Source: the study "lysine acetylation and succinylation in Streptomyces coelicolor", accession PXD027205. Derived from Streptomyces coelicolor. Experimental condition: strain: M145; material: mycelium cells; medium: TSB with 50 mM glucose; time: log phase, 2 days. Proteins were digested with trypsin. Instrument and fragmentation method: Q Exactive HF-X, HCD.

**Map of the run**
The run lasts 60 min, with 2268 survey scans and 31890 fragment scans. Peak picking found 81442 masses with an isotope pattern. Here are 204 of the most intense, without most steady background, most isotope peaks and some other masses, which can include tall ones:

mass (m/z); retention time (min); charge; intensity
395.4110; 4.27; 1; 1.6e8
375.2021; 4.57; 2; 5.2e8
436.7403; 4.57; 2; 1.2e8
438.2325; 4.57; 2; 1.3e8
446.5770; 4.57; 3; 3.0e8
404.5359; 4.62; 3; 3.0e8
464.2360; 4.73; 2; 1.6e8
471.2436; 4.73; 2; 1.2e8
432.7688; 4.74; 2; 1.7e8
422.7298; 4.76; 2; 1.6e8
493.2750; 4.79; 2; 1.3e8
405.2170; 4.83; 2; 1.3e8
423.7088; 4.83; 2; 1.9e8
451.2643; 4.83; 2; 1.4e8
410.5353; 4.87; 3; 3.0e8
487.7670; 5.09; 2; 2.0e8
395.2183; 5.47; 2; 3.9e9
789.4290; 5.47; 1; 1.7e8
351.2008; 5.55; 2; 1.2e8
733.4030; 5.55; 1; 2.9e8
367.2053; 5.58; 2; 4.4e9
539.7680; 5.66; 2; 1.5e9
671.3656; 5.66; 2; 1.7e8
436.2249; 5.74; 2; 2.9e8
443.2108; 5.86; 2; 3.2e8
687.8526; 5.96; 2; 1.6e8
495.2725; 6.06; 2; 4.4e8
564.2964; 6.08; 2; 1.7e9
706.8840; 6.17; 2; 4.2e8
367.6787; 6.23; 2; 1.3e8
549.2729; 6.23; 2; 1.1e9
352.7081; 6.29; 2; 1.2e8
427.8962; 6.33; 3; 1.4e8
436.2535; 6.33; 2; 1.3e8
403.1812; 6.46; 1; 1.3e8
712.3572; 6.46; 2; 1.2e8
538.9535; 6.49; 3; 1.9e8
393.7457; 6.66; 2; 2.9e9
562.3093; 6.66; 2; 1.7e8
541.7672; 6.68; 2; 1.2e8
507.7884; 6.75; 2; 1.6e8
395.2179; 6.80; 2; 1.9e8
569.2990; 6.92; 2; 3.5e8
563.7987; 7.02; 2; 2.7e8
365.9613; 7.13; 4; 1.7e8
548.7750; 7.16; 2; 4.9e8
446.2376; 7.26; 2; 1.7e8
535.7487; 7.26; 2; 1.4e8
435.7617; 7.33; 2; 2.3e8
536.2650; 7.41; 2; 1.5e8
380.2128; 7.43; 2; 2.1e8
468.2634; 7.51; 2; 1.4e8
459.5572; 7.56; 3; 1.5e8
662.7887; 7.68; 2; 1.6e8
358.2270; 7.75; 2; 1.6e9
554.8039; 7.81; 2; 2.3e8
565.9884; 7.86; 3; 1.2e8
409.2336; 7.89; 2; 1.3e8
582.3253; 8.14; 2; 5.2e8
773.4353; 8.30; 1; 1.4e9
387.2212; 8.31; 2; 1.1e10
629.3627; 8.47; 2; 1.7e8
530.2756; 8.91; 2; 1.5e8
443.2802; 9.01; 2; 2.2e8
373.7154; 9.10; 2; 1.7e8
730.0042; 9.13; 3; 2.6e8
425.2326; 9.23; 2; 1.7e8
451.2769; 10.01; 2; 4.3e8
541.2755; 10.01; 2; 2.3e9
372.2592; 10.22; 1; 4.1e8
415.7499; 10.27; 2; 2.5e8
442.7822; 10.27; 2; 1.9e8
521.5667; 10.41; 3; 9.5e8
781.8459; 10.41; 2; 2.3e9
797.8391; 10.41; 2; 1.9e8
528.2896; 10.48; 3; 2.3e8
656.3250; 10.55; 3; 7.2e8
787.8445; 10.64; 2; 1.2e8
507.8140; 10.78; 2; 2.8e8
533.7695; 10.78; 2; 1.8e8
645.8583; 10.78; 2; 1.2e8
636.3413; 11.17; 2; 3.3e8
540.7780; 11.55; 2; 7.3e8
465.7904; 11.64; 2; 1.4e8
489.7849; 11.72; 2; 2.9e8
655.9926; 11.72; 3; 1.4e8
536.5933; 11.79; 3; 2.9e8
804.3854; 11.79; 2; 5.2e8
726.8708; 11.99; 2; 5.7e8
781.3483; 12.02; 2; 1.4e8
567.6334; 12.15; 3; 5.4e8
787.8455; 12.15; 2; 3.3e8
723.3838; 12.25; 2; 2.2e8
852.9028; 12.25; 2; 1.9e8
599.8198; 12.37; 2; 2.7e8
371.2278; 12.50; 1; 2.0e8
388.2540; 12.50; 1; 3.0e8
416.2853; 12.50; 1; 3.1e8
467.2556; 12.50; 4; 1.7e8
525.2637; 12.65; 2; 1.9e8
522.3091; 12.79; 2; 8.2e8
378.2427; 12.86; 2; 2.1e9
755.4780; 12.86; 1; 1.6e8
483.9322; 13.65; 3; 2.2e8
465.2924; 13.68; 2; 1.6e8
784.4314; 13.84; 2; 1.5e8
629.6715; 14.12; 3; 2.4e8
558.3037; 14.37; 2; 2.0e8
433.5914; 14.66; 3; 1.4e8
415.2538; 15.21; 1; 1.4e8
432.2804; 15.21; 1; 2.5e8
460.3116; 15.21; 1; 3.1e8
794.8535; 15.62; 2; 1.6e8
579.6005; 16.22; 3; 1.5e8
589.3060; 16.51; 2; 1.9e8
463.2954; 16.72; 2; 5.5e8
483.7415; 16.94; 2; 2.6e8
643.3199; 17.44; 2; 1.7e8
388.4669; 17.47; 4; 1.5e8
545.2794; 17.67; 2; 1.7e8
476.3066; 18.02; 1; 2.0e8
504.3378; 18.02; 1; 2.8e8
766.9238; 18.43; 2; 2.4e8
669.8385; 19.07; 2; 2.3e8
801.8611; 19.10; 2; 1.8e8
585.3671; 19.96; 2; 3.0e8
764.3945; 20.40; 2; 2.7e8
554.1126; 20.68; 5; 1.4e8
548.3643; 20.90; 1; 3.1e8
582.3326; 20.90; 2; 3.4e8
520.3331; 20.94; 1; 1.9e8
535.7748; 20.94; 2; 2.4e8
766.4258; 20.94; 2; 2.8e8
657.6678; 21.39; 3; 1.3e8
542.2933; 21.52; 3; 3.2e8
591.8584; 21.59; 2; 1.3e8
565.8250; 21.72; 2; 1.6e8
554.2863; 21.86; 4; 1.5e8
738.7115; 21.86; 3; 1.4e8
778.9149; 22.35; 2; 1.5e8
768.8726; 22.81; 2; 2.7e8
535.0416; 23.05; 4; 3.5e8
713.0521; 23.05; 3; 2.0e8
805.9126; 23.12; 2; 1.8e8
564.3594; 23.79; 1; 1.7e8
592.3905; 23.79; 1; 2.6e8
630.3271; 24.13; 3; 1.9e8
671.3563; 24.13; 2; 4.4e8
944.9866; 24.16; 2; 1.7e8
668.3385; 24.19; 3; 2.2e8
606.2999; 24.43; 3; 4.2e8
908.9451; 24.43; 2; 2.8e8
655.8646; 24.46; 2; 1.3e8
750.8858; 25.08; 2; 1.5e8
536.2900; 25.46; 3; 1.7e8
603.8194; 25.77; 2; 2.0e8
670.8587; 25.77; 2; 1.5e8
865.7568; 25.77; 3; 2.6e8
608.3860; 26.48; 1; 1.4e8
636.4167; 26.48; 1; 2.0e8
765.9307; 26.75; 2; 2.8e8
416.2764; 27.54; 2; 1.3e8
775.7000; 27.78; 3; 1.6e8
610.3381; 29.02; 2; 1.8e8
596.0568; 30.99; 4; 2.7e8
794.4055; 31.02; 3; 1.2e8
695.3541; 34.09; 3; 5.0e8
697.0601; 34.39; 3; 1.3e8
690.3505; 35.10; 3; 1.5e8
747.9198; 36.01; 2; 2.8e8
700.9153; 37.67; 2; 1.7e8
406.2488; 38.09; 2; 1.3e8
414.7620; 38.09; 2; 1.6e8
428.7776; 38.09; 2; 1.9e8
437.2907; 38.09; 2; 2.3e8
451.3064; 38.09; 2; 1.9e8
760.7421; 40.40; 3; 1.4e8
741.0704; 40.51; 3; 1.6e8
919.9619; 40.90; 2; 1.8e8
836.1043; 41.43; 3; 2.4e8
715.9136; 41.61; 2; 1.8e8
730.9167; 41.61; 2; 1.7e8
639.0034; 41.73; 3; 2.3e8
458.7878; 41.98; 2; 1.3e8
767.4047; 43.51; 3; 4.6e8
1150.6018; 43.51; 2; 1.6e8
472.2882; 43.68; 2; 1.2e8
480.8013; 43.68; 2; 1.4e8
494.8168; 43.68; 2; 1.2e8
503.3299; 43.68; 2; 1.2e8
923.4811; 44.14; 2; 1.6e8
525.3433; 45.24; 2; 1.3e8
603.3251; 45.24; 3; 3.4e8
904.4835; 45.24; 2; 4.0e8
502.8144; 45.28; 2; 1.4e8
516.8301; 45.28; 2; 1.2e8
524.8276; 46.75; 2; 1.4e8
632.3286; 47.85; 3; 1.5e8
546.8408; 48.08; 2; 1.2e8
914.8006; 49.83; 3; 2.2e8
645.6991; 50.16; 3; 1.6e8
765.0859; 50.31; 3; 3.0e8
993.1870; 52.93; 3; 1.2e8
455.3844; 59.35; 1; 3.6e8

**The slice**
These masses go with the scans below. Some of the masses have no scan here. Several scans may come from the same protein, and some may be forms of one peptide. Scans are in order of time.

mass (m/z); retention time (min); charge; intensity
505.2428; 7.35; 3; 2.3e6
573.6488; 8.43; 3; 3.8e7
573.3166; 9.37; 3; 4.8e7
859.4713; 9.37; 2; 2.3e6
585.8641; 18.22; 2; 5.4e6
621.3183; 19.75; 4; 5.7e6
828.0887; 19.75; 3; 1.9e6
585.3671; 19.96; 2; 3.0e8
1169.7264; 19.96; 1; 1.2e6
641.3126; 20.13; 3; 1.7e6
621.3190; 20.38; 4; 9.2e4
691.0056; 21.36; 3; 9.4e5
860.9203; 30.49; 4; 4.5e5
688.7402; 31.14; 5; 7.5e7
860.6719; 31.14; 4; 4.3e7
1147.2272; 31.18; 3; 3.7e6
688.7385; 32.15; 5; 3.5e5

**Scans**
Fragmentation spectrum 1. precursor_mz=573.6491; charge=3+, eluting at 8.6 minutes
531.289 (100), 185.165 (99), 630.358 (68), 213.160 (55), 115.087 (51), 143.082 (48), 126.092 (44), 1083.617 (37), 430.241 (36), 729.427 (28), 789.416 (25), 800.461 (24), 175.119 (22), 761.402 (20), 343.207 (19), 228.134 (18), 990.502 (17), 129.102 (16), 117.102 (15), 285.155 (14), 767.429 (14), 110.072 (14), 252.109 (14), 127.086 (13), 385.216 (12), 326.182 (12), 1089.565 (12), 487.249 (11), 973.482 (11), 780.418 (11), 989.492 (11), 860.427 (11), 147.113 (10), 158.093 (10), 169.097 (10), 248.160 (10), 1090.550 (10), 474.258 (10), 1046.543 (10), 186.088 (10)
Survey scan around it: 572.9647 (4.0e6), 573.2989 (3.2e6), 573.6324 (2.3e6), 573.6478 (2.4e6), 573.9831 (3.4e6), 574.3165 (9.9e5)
Assignments: y(5) at 531.29 | y(6) at 630.36 | a(2) at 115.09 | b(2) at 143.08 | y(11) at 1083.62 | y(4) at 430.24 | y(7) at 729.43 | y(8) at 800.46 | y(1) at 175.12 | y(3) at 343.21 | b(10) at 990.50 | immonium H at 110.07 | int NH at 252.11 | b(4) at 385.22 | y(3)-17 at 326.18 | b(10)-17^2 at 487.25 | b(10)-17 at 973.48 | y(15)-17^2 at 780.42 | y(1)-17 at 158.09 | int PA at 169.10
Matches:
  AAAK(+43.01)NHPSVAVVTSPAR, probability 75%
  (+43.01)-AAAKNHPSVAVVTSPAR, probability 10%
These differ only in where the modification sits.

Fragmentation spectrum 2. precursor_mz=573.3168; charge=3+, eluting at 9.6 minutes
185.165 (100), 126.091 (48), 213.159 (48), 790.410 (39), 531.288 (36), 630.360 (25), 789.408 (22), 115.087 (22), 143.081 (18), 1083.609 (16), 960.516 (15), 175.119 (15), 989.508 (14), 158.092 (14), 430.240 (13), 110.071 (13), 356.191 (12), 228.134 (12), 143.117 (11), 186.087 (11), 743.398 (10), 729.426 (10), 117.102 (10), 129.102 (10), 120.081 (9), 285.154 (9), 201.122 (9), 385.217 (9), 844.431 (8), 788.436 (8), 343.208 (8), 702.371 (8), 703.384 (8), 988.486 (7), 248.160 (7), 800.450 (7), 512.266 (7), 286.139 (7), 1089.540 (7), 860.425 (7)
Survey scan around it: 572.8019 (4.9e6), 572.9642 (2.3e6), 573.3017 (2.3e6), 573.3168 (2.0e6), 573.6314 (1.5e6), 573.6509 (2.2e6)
Assignments: immonium K(ac)-17 at 126.09 | y(5) at 531.29 | y(6) at 630.36 | a(2) at 115.09 | b(2) at 143.08 | y(11) at 1083.61 | y(1) at 175.12 | b(10) at 989.51 | y(1)-17 at 158.09 | y(4) at 430.24 | immonium H at 110.07 | int AK(+42.01)N at 356.19 | immonium K(ac) at 143.12 | y(7) at 729.43 | y(15)^2 at 788.44 | y(3) at 343.21 | y(8) at 800.45 | int TSP at 286.14
Matches:
  AAAK(+42.01)NHPSVAVVTSPAR, probability 99%

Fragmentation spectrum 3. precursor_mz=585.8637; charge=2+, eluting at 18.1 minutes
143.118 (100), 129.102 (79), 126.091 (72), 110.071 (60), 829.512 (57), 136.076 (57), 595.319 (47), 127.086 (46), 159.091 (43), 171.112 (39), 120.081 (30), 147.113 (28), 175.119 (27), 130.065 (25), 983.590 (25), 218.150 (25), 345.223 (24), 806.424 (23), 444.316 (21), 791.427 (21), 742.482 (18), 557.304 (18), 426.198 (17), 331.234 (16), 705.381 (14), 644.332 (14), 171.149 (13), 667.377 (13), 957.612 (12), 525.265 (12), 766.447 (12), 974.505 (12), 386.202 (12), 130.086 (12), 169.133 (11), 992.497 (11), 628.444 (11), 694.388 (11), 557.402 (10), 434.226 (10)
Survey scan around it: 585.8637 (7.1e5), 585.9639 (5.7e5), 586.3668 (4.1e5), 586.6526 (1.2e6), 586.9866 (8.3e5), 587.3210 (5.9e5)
Assignments: a(2) at 143.12 | y(1)-18 at 129.10 | y(8) at 829.51 | b(2) at 171.11 | y(1) at 147.11 | y(9)-17 at 983.59 | y(2) at 218.15 | y(4) at 444.32 | y(7) at 742.48 | y(3) at 331.23 | int SNAI at 386.20 | y(1)-17 at 130.09 | y(6) at 628.44 | y(5) at 557.40
Matches:
  AVK(+43.01)SNAILLAK, probability 90%

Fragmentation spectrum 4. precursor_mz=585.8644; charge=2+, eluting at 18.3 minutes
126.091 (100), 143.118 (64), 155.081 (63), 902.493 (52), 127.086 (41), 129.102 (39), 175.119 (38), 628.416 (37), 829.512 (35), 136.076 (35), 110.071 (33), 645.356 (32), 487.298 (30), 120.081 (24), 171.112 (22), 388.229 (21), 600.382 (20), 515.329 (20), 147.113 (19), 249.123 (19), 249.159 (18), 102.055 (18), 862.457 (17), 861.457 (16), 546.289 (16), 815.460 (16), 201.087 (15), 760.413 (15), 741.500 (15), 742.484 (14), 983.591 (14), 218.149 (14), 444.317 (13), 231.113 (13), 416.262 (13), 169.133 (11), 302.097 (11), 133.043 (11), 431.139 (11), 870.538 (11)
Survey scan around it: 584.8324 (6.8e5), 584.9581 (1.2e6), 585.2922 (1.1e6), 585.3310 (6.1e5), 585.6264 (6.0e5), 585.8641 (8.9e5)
Assignments: a(2) at 143.12 | y(1)-18 at 129.10 | y(8) at 829.51 | b(2) at 171.11 | y(1) at 147.11 | y(7) at 742.48 | y(9)-17 at 983.59 | y(2) at 218.15 | y(4) at 444.32
Matches:
  AVK(+43.01)SNAILLAK, probability 40%

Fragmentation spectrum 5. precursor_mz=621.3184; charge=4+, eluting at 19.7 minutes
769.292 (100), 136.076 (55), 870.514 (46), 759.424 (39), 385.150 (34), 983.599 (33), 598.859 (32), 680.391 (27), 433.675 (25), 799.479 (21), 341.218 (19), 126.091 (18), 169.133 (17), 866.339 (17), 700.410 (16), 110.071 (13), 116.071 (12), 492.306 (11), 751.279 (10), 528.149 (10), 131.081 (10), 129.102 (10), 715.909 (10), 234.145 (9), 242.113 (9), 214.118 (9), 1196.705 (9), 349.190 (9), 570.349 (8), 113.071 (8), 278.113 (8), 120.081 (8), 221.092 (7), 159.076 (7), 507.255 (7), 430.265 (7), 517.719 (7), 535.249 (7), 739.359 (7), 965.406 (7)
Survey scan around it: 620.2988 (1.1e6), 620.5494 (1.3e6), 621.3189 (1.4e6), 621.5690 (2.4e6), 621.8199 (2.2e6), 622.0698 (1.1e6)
Assignments: b(6) at 769.29 | immonium Y at 136.08 | y(8) at 870.51 | y(15)^2 at 759.42 | b(6)^2 at 385.15 | y(9) at 983.60 | y(12)^2 at 598.86 | y(13)^2 at 680.39 | b(7)^2 at 433.68 | y(7) at 799.48 | int GVIA at 341.22 | immonium K(ac)-17 at 126.09 | b(7) at 866.34 | y(6) at 700.41 | immonium H at 110.07 | y(9)^2 at 492.31 | b(6)-18 at 751.28 | int HDC(+57.02)D at 528.15 | int SA-28 at 131.08 | y(1)-18 at 129.10 | y(14)^2 at 715.91 | y(2) at 234.15 | int VN at 214.12 | y(12) at 1196.71 | y(11)^2 at 570.35 | int YGG at 278.11 | int YG at 221.09 | int SA at 159.08 | y(4) at 430.27 | b(9)-18^2 at 517.72 | b(8) at 965.41
Matches:
  K(+42.01)AHDC(+57.02)DPVSAYGGVIAVNRPVSK, probability 99%

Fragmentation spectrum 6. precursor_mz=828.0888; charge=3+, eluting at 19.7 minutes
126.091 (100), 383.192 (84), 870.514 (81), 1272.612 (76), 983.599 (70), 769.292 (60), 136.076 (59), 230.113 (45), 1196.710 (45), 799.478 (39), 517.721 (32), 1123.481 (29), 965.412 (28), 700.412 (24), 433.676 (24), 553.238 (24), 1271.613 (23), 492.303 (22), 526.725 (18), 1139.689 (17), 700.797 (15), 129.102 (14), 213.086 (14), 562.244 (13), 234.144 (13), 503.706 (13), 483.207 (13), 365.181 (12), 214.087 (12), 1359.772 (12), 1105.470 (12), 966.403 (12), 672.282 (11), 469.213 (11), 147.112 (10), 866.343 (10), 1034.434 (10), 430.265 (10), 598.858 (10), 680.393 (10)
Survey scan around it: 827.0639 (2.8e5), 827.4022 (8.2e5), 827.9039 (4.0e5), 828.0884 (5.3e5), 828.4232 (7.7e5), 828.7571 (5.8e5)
The same neutral mass as scan 5, at another charge and at about the same time. Shared peaks include scan 5's y(6), y(7), y(8), y(9), y(9)^2, y(12), y(12)^2 and y(13)^2.
Assignments: immonium K(ac)-17 at 126.09 | y(8) at 870.51 | y(9) at 983.60 | b(6) at 769.29 | immonium Y at 136.08 | y(12) at 1196.71 | y(7) at 799.48 | b(9)-18^2 at 517.72 | b(10) at 1123.48 | b(8) at 965.41 | y(6) at 700.41 | b(7)^2 at 433.68 | b(10)-18^2 at 553.24 | y(9)^2 at 492.30 | b(9)^2 at 526.73 | y(11) at 1139.69 | b(13)^2 at 700.80 | y(1)-18 at 129.10 | int DP at 213.09 | b(10)^2 at 562.24 | y(2) at 234.14 | b(8)^2 at 483.21 | y(13) at 1359.77 | b(10)-18 at 1105.47 | b(12)^2 at 672.28 | y(1) at 147.11 | b(7) at 866.34 | b(9)-18 at 1034.43 | y(4) at 430.27 | y(12)^2 at 598.86 | y(13)^2 at 680.39
Matches:
  K(+42.01)AHDC(+57.02)DPVSAYGGVIAVNRPVSK, probability 95%

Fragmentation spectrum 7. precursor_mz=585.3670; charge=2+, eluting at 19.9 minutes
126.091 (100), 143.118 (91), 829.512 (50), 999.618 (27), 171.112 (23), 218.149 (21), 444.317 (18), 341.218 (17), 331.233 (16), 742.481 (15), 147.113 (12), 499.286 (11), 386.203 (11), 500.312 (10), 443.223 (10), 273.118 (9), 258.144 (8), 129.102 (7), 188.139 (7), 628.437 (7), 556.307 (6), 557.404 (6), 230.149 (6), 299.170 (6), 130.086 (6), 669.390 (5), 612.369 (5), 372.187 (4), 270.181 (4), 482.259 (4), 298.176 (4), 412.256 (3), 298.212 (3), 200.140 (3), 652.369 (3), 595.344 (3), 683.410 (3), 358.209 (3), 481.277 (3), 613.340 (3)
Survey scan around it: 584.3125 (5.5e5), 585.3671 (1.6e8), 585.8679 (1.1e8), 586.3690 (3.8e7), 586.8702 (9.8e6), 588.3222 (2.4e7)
Compared with scan 3, the neutral mass is about 0.99 Da lighter. The peaks in common include that scan's y(1), y(2), y(3), y(4), y(5), y(6), y(7) and y(8).
Assignments: immonium K(ac)-17 at 126.09 | a(2) at 143.12 | y(8) at 829.51 | y(9) at 999.62 | b(2) at 171.11 | y(2) at 218.15 | y(4) at 444.32 | b(3) at 341.22 | y(3) at 331.23 | y(7) at 742.48 | y(1) at 147.11 | int SNAI at 386.20 | y(9)^2 at 500.31 | int K(+42.01)SNA at 443.22 | int SNA at 273.12 | int K(+42.01)S at 258.14 | y(1)-18 at 129.10 | y(6) at 628.44 | y(5) at 557.40 | int K(+42.01)S-28 at 230.15 | int NAI at 299.17 | y(1)-17 at 130.09 | int K(+42.01)SN at 372.19 | int VK(+42.01) at 270.18 | int NAIL at 412.26 | int AIL at 298.21 | y(2)-18 at 200.14
Matches:
  AVK(+42.01)SNAILLAK, probability 99%

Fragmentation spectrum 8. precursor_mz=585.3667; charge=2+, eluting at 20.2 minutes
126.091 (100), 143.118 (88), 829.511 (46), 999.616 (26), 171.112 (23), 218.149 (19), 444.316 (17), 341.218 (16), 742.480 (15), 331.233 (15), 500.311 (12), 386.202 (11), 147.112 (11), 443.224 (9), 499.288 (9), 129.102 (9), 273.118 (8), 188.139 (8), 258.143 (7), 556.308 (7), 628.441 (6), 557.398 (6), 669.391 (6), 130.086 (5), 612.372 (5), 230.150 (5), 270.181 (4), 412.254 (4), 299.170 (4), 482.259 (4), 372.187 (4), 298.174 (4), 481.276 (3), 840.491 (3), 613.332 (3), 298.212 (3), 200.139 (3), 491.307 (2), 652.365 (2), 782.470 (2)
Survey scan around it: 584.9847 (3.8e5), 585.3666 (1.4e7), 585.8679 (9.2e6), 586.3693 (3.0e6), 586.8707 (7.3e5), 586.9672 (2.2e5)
The same precursor as scan 7 and at about the same time. Recurring here: that scan's y(3), y(4), y(5), y(6), y(7), y(8), y(9) and y(9)^2.
Assignments: immonium K(ac)-17 at 126.09 | a(2) at 143.12 | y(8) at 829.51 | y(9) at 999.62 | b(2) at 171.11 | y(2) at 218.15 | y(4) at 444.32 | b(3) at 341.22 | y(7) at 742.48 | y(3) at 331.23 | y(9)^2 at 500.31 | int SNAI at 386.20 | y(1) at 147.11 | int K(+42.01)SNA at 443.22 | y(1)-18 at 129.10 | int SNA at 273.12 | int K(+42.01)S at 258.14 | y(6) at 628.44 | y(5) at 557.40 | y(1)-17 at 130.09 | int K(+42.01)S-28 at 230.15 | int VK(+42.01) at 270.18 | int NAIL at 412.25 | int NAI at 299.17 | int K(+42.01)SN at 372.19 | b(6) at 613.33 | int AIL at 298.21 | y(2)-18 at 200.14 | y(9)-18^2 at 491.31
Matches:
  AVK(+42.01)SNAILLAK, probability 99%

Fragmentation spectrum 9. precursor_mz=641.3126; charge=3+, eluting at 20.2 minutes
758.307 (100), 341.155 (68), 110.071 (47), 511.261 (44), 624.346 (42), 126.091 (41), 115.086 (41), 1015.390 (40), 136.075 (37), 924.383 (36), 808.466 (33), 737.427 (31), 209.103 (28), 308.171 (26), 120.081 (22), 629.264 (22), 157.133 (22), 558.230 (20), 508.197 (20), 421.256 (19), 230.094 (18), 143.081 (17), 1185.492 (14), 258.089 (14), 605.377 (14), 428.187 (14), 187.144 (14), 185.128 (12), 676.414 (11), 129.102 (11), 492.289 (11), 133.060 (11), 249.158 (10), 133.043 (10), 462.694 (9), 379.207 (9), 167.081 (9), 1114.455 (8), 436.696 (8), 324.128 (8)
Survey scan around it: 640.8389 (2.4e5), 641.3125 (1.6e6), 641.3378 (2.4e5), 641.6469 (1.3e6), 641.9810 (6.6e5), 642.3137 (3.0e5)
Assignments: b(7) at 758.31 | y(3) at 341.16 | immonium H at 110.07 | y(4) at 511.26 | y(5) at 624.35 | immonium K(ac)-17 at 126.09 | a(2) at 115.09 | b(9) at 1015.39 | immonium Y at 136.08 | y(7) at 808.47 | y(6) at 737.43 | int HA at 209.10 | int K(+42.01)H at 308.17 | b(6) at 629.26 | int AI-28 at 157.13 | b(5) at 558.23 | b(9)^2 at 508.20 | int IK(+42.01)H at 421.26 | int PC(+57.02)-28 at 230.09 | b(2) at 143.08 | b(11) at 1185.49 | int PC(+57.02) at 258.09 | b(8)^2 at 428.19 | int AI at 185.13 | int IK(+42.01)HA at 492.29 | y(1) at 133.06 | immonium C(cam) at 133.04 | int K(+42.01)HA at 379.21 | b(10) at 1114.46 | y(3)-17 at 324.13
Matches:
  AAYDHAEPC(+57.02)VAIIK(+42.01)HAN, probability 99%

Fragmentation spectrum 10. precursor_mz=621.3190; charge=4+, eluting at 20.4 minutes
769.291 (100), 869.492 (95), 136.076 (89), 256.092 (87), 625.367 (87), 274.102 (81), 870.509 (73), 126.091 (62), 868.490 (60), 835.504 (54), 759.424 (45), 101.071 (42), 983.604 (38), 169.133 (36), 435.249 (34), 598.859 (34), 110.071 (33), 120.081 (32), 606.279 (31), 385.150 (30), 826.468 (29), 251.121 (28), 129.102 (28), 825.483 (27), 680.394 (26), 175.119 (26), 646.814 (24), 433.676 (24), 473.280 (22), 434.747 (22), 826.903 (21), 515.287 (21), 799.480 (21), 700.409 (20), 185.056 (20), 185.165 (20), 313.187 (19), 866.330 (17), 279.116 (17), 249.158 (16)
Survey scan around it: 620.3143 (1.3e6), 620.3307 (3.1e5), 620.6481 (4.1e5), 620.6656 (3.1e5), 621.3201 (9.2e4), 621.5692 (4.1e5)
The same neutral mass as scan 6, at another charge. The peaks in common include that scan's b(6), b(7)^2, y(6), y(7), y(8), y(9), y(12)^2 and y(13)^2.
Assignments: b(6) at 769.29 | immonium Y at 136.08 | y(8) at 870.51 | immonium K(ac)-17 at 126.09 | y(15)^2 at 759.42 | y(9) at 983.60 | y(12)^2 at 598.86 | immonium H at 110.07 | b(6)^2 at 385.15 | y(1)-18 at 129.10 | y(13)^2 at 680.39 | b(7)^2 at 433.68 | y(7) at 799.48 | y(6) at 700.41
Matches:
  K(+42.01)AHDC(+57.02)DPVSAYGGVIAVNRPVSK, probability 90%

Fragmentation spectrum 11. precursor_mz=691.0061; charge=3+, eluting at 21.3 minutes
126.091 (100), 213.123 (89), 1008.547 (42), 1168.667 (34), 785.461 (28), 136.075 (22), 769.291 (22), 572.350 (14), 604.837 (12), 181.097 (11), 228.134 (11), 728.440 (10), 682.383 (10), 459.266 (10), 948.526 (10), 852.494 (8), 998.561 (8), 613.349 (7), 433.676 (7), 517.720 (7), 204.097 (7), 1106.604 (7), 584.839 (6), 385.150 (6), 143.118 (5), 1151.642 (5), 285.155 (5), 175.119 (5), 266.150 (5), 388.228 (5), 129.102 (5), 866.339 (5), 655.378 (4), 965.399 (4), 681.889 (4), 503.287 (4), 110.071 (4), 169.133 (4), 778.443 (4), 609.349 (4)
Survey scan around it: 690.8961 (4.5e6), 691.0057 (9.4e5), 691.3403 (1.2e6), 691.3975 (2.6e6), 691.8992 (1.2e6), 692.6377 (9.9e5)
Against scan 5, this peptide measures about 411.25 Da lighter. The peaks in common include that scan's b(6), b(6)^2, b(7) and b(7)^2. Moved by the same mass: that scan's y(7) to 388.23 (y(3) here), y(8) to 459.27 (y(4) here), y(9) to 572.35 (y(5) here), y(12) to 785.46 (y(8) here).
Assignments: immonium K(ac)-17 at 126.09 | y(8) at 785.46 | immonium Y at 136.08 | b(6) at 769.29 | y(5) at 572.35 | y(7) at 728.44 | y(4) at 459.27 | y(9) at 948.53 | b(7)^2 at 433.68 | b(9)-18^2 at 517.72 | b(6)^2 at 385.15 | a(1) at 143.12 | int AVN at 285.16 | y(1) at 175.12 | y(3) at 388.23 | b(7) at 866.34 | immonium H at 110.07
Matches:
  K(+42.01)AHDC(+57.02)DPVSAYGGVIAVNR, probability 99%

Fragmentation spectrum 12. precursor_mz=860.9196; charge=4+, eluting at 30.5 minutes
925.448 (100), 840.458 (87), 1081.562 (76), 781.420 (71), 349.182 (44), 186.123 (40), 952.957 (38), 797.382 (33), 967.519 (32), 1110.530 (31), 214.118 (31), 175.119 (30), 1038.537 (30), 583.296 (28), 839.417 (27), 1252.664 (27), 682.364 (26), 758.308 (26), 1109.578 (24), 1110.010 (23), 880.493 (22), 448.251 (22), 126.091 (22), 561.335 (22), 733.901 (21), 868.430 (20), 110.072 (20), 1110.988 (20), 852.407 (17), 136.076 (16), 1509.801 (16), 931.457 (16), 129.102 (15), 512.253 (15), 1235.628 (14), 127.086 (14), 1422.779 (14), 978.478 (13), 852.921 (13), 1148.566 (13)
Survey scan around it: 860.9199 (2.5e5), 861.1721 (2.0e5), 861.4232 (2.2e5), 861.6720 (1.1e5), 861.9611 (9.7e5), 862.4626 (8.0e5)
Assignments: y(9) at 925.45 | b(17)^2 at 952.96 | y(7) at 797.38 | y(1) at 175.12 | y(10) at 1038.54 | y(5) at 583.30 | b(23)^3 at 839.42 | y(6) at 682.36 | b(7) at 758.31 | y(11) at 1109.58 | b(20)^2 at 1110.01 | y(8) at 868.43 | immonium H at 110.07 | y(17)-18^2 at 852.41 | immonium Y at 136.08 | y(4) at 512.25 | y(17)-17^2 at 852.92
Matches:
  AAYDHAEPC(+57.02)VAIIK(+43.01)HANPC(+57.02)GIAIGADVAEAHR, probability 30%

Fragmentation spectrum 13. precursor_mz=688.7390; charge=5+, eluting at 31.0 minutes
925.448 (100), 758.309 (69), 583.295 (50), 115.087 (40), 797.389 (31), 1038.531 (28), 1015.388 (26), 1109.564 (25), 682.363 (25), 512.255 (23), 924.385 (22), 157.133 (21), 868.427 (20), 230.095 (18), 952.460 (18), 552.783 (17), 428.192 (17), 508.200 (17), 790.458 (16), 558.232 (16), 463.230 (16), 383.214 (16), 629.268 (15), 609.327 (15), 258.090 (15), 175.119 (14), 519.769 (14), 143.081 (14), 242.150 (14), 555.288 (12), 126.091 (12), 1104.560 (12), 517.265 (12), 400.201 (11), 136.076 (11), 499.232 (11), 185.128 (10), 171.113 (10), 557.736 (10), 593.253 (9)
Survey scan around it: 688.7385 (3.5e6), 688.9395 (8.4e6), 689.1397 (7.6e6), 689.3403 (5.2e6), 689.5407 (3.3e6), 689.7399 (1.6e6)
Relative to scan 9, this peptide measures about 1517.74 Da heavier. Shared peaks include scan 9's b(2), b(5), b(6), b(7), b(9) and b(9)^2.
Assignments: y(9) at 925.45 | b(7) at 758.31 | y(5) at 583.30 | a(2) at 115.09 | y(7) at 797.39 | y(10) at 1038.53 | b(9) at 1015.39 | y(11) at 1109.56 | y(6) at 682.36 | y(4) at 512.26 | int AI-28 at 157.13 | y(8) at 868.43 | int PC(+57.02)-28 at 230.10 | b(17)^2 at 952.46 | int PC(+57.02)VA at 428.19 | b(9)^2 at 508.20 | b(5) at 558.23 | y(9)^2 at 463.23 | y(3) at 383.21 | b(6) at 629.27 | int PC(+57.02) at 258.09 | y(1) at 175.12 | y(10)^2 at 519.77 | b(2) at 143.08 | int GIA at 242.15 | y(11)^2 at 555.29 | immonium K(ac)-17 at 126.09 | immonium Y at 136.08 | int PC(+57.02)GIA at 499.23 | int AI at 185.13 | int VA at 171.11 | b(10)^2 at 557.74 | b(11)^2 at 593.25
Matches:
  AAYDHAEPC(+57.02)VAIIK(+42.01)HANPC(+57.02)GIAIGADVAEAHR, probability 99%

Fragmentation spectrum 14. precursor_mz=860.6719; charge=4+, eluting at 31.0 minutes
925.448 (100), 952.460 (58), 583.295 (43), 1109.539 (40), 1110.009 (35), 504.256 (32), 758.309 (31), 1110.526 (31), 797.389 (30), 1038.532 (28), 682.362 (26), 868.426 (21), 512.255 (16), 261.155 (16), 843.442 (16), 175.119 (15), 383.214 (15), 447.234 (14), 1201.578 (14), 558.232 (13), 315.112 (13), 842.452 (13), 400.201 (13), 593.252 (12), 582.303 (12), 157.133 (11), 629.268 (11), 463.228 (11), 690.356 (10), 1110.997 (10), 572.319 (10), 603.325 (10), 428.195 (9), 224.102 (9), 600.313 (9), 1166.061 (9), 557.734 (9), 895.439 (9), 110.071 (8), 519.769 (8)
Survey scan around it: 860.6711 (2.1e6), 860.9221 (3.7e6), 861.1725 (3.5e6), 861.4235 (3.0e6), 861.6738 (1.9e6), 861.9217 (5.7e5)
The same neutral mass as scan 13, in a different charge state and at about the same time. The peaks in common include that scan's y(5), y(6), y(7), y(8), y(9), y(9)^2, y(10) and y(10)^2.
Assignments: y(9) at 925.45 | b(17)^2 at 952.46 | y(5) at 583.30 | b(7) at 758.31 | y(7) at 797.39 | y(10) at 1038.53 | y(6) at 682.36 | y(8) at 868.43 | y(4) at 512.26 | y(1) at 175.12 | y(3) at 383.21 | b(22)^2 at 1201.58 | b(5) at 558.23 | int PC(+57.02)G at 315.11 | b(11)^2 at 593.25 | b(6) at 629.27 | y(9)^2 at 463.23 | int PC(+57.02)VA at 428.20 | b(21)^2 at 1166.06 | b(10)^2 at 557.73 | b(16)^2 at 895.44 | immonium H at 110.07 | y(10)^2 at 519.77
Matches:
  AAYDHAEPC(+57.02)VAIIK(+42.01)HANPC(+57.02)GIAIGADVAEAHR, probability 99%

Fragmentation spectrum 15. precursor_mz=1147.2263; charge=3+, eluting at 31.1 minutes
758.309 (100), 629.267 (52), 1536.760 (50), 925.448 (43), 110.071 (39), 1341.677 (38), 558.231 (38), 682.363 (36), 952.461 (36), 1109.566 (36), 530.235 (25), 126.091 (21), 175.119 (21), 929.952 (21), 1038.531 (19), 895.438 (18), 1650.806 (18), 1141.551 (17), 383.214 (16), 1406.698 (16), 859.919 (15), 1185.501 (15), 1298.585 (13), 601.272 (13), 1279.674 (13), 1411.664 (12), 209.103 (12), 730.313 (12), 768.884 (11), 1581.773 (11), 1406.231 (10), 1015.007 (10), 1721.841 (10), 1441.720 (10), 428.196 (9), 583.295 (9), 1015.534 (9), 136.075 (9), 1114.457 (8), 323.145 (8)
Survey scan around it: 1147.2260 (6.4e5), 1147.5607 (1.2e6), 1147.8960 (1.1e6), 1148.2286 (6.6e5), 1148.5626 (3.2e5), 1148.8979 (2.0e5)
The same neutral mass as scan 14, at another charge and at about the same time. Recurring here: scan 14's b(16)^2, b(17)^2, y(1), y(3), y(5), y(6), y(9) and y(10).
Assignments: b(7) at 758.31 | b(6) at 629.27 | y(15) at 1536.76 | y(9) at 925.45 | immonium H at 110.07 | y(25)^2 at 1341.68 | b(5) at 558.23 | y(6) at 682.36 | b(17)^2 at 952.46 | y(11) at 1109.57 | a(5) at 530.24 | immonium K(ac)-17 at 126.09 | y(1) at 175.12 | y(18)^2 at 929.95 | y(10) at 1038.53 | b(16)^2 at 895.44 | y(16) at 1650.81 | prec-17^3 at 1141.55 | y(3) at 383.21 | b(15)^2 at 859.92 | b(11) at 1185.50 | b(12) at 1298.59 | a(6) at 601.27 | y(13) at 1279.67 | b(13) at 1411.66 | int HA at 209.10 | a(7) at 730.31 | y(15)^2 at 768.88 | b(14) at 1581.77 | y(19)^2 at 1015.01 | y(17) at 1721.84 | y(27)^2 at 1441.72 | int PC(+57.02)VA at 428.20 | y(5) at 583.30 | immonium Y at 136.08 | b(10) at 1114.46 | int HAN at 323.15
Matches:
  AAYDHAEPC(+57.02)VAIIK(+42.01)HANPC(+57.02)GIAIGADVAEAHR, probability 99%

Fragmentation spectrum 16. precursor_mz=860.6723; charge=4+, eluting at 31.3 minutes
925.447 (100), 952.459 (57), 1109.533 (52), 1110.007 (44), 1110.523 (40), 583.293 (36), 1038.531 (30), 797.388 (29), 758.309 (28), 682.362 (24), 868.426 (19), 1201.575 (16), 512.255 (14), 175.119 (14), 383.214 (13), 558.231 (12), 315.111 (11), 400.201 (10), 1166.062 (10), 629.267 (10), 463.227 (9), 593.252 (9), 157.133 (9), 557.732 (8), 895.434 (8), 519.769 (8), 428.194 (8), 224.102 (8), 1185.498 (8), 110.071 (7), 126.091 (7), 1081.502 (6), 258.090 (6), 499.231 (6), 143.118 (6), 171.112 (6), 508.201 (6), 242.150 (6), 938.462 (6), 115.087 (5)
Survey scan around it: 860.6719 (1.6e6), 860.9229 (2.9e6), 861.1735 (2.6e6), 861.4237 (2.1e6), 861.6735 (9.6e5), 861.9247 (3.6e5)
The same neutral mass as scan 13, in a different charge state and at about the same time. The peaks in common include that scan's y(5), y(6), y(7), y(8), y(9), y(9)^2, y(10) and y(10)^2.
Assignments: y(9) at 925.45 | b(17)^2 at 952.46 | y(5) at 583.29 | y(10) at 1038.53 | y(7) at 797.39 | b(7) at 758.31 | y(6) at 682.36 | y(8) at 868.43 | b(22)^2 at 1201.58 | y(4) at 512.26 | y(1) at 175.12 | y(3) at 383.21 | b(5) at 558.23 | int PC(+57.02)G at 315.11 | b(21)^2 at 1166.06 | b(6) at 629.27 | y(9)^2 at 463.23 | b(11)^2 at 593.25 | b(10)^2 at 557.73 | b(16)^2 at 895.43 | y(10)^2 at 519.77 | int PC(+57.02)VA at 428.19 | b(11) at 1185.50 | immonium H at 110.07 | immonium K(ac)-17 at 126.09 | int PC(+57.02) at 258.09 | int PC(+57.02)GIA at 499.23 | immonium K(ac) at 143.12 | int VA at 171.11 | b(9)^2 at 508.20 | int GIA at 242.15 | a(2) at 115.09
Matches:
  AAYDHAEPC(+57.02)VAIIK(+42.01)HANPC(+57.02)GIAIGADVAEAHR, probability 99%

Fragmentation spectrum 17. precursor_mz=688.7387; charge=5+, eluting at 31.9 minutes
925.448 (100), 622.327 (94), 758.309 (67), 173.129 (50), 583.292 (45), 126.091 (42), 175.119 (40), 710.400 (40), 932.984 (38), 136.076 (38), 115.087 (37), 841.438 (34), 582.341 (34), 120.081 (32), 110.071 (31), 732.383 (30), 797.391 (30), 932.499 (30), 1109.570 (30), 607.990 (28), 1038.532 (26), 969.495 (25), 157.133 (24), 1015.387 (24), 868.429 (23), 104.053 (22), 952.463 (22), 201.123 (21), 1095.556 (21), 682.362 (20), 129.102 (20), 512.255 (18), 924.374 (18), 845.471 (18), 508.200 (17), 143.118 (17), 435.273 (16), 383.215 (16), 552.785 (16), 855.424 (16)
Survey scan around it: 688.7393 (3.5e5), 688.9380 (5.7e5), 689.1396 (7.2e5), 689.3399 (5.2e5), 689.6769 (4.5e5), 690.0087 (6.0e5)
Same neutral mass as scan 15, in a different charge state. The peaks in common include scan 15's b(17)^2, y(1), y(3), y(5), y(6), y(9), y(10) and y(11).
Assignments: y(9) at 925.45 | b(7) at 758.31 | y(5) at 583.29 | immonium K(ac)-17 at 126.09 | y(1) at 175.12 | immonium Y at 136.08 | a(2) at 115.09 | immonium H at 110.07 | y(7) at 797.39 | y(11) at 1109.57 | y(10) at 1038.53 | b(9) at 1015.39 | y(8) at 868.43 | b(17)^2 at 952.46 | y(6) at 682.36 | y(4) at 512.26 | b(9)^2 at 508.20 | immonium K(ac) at 143.12 | y(3) at 383.22
Matches:
  AAYDHAEPC(+57.02)VAIIK(+42.01)HANPC(+57.02)GIAIGADVAEAHR, probability 90%

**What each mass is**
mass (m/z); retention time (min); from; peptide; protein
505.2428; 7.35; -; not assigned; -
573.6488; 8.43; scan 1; AAAK(+43.01)NHPSVAVVTSPAR (site uncertain); purH
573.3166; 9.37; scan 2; AAAK(+42.01)NHPSVAVVTSPAR; purH
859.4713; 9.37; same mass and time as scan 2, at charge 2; AAAK(+42.01)NHPSVAVVTSPAR; purH
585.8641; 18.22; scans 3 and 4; AVK(+43.01)SNAILLAK; purH
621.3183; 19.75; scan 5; K(+42.01)AHDC(+57.02)DPVSAYGGVIAVNRPVSK; purH
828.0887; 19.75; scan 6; K(+42.01)AHDC(+57.02)DPVSAYGGVIAVNRPVSK; purH
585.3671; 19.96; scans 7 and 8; AVK(+42.01)SNAILLAK; purH
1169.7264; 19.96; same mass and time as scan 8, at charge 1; AVK(+42.01)SNAILLAK; purH
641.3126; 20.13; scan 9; AAYDHAEPC(+57.02)VAIIK(+42.01)HAN; purH
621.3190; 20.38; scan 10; K(+42.01)AHDC(+57.02)DPVSAYGGVIAVNRPVSK; purH
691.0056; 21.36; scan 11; K(+42.01)AHDC(+57.02)DPVSAYGGVIAVNR; purH
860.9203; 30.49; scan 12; AAYDHAEPC(+57.02)VAIIK(+43.01)HANPC(+57.02)GIAIGADVAEAHR (only a guess); purH, if the peptide is right
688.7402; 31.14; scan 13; AAYDHAEPC(+57.02)VAIIK(+42.01)HANPC(+57.02)GIAIGADVAEAHR; purH
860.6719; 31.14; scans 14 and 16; AAYDHAEPC(+57.02)VAIIK(+42.01)HANPC(+57.02)GIAIGADVAEAHR; purH
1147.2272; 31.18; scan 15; AAYDHAEPC(+57.02)VAIIK(+42.01)HANPC(+57.02)GIAIGADVAEAHR; purH
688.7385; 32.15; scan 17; AAYDHAEPC(+57.02)VAIIK(+42.01)HANPC(+57.02)GIAIGADVAEAHR; purH

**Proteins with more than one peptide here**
- Scans 1, 2, 3, 5, 6, 7, 8, 9, 10, 11, 13, 14, 15, 16 and 17: 6 peptides of Bifunctional purine biosynthesis protein PurH (purH, Q9KY50). These scans cover residues 142-158, 270-324 and 422-432 of its 523 residues. Scans 4 and 12 may belong here too.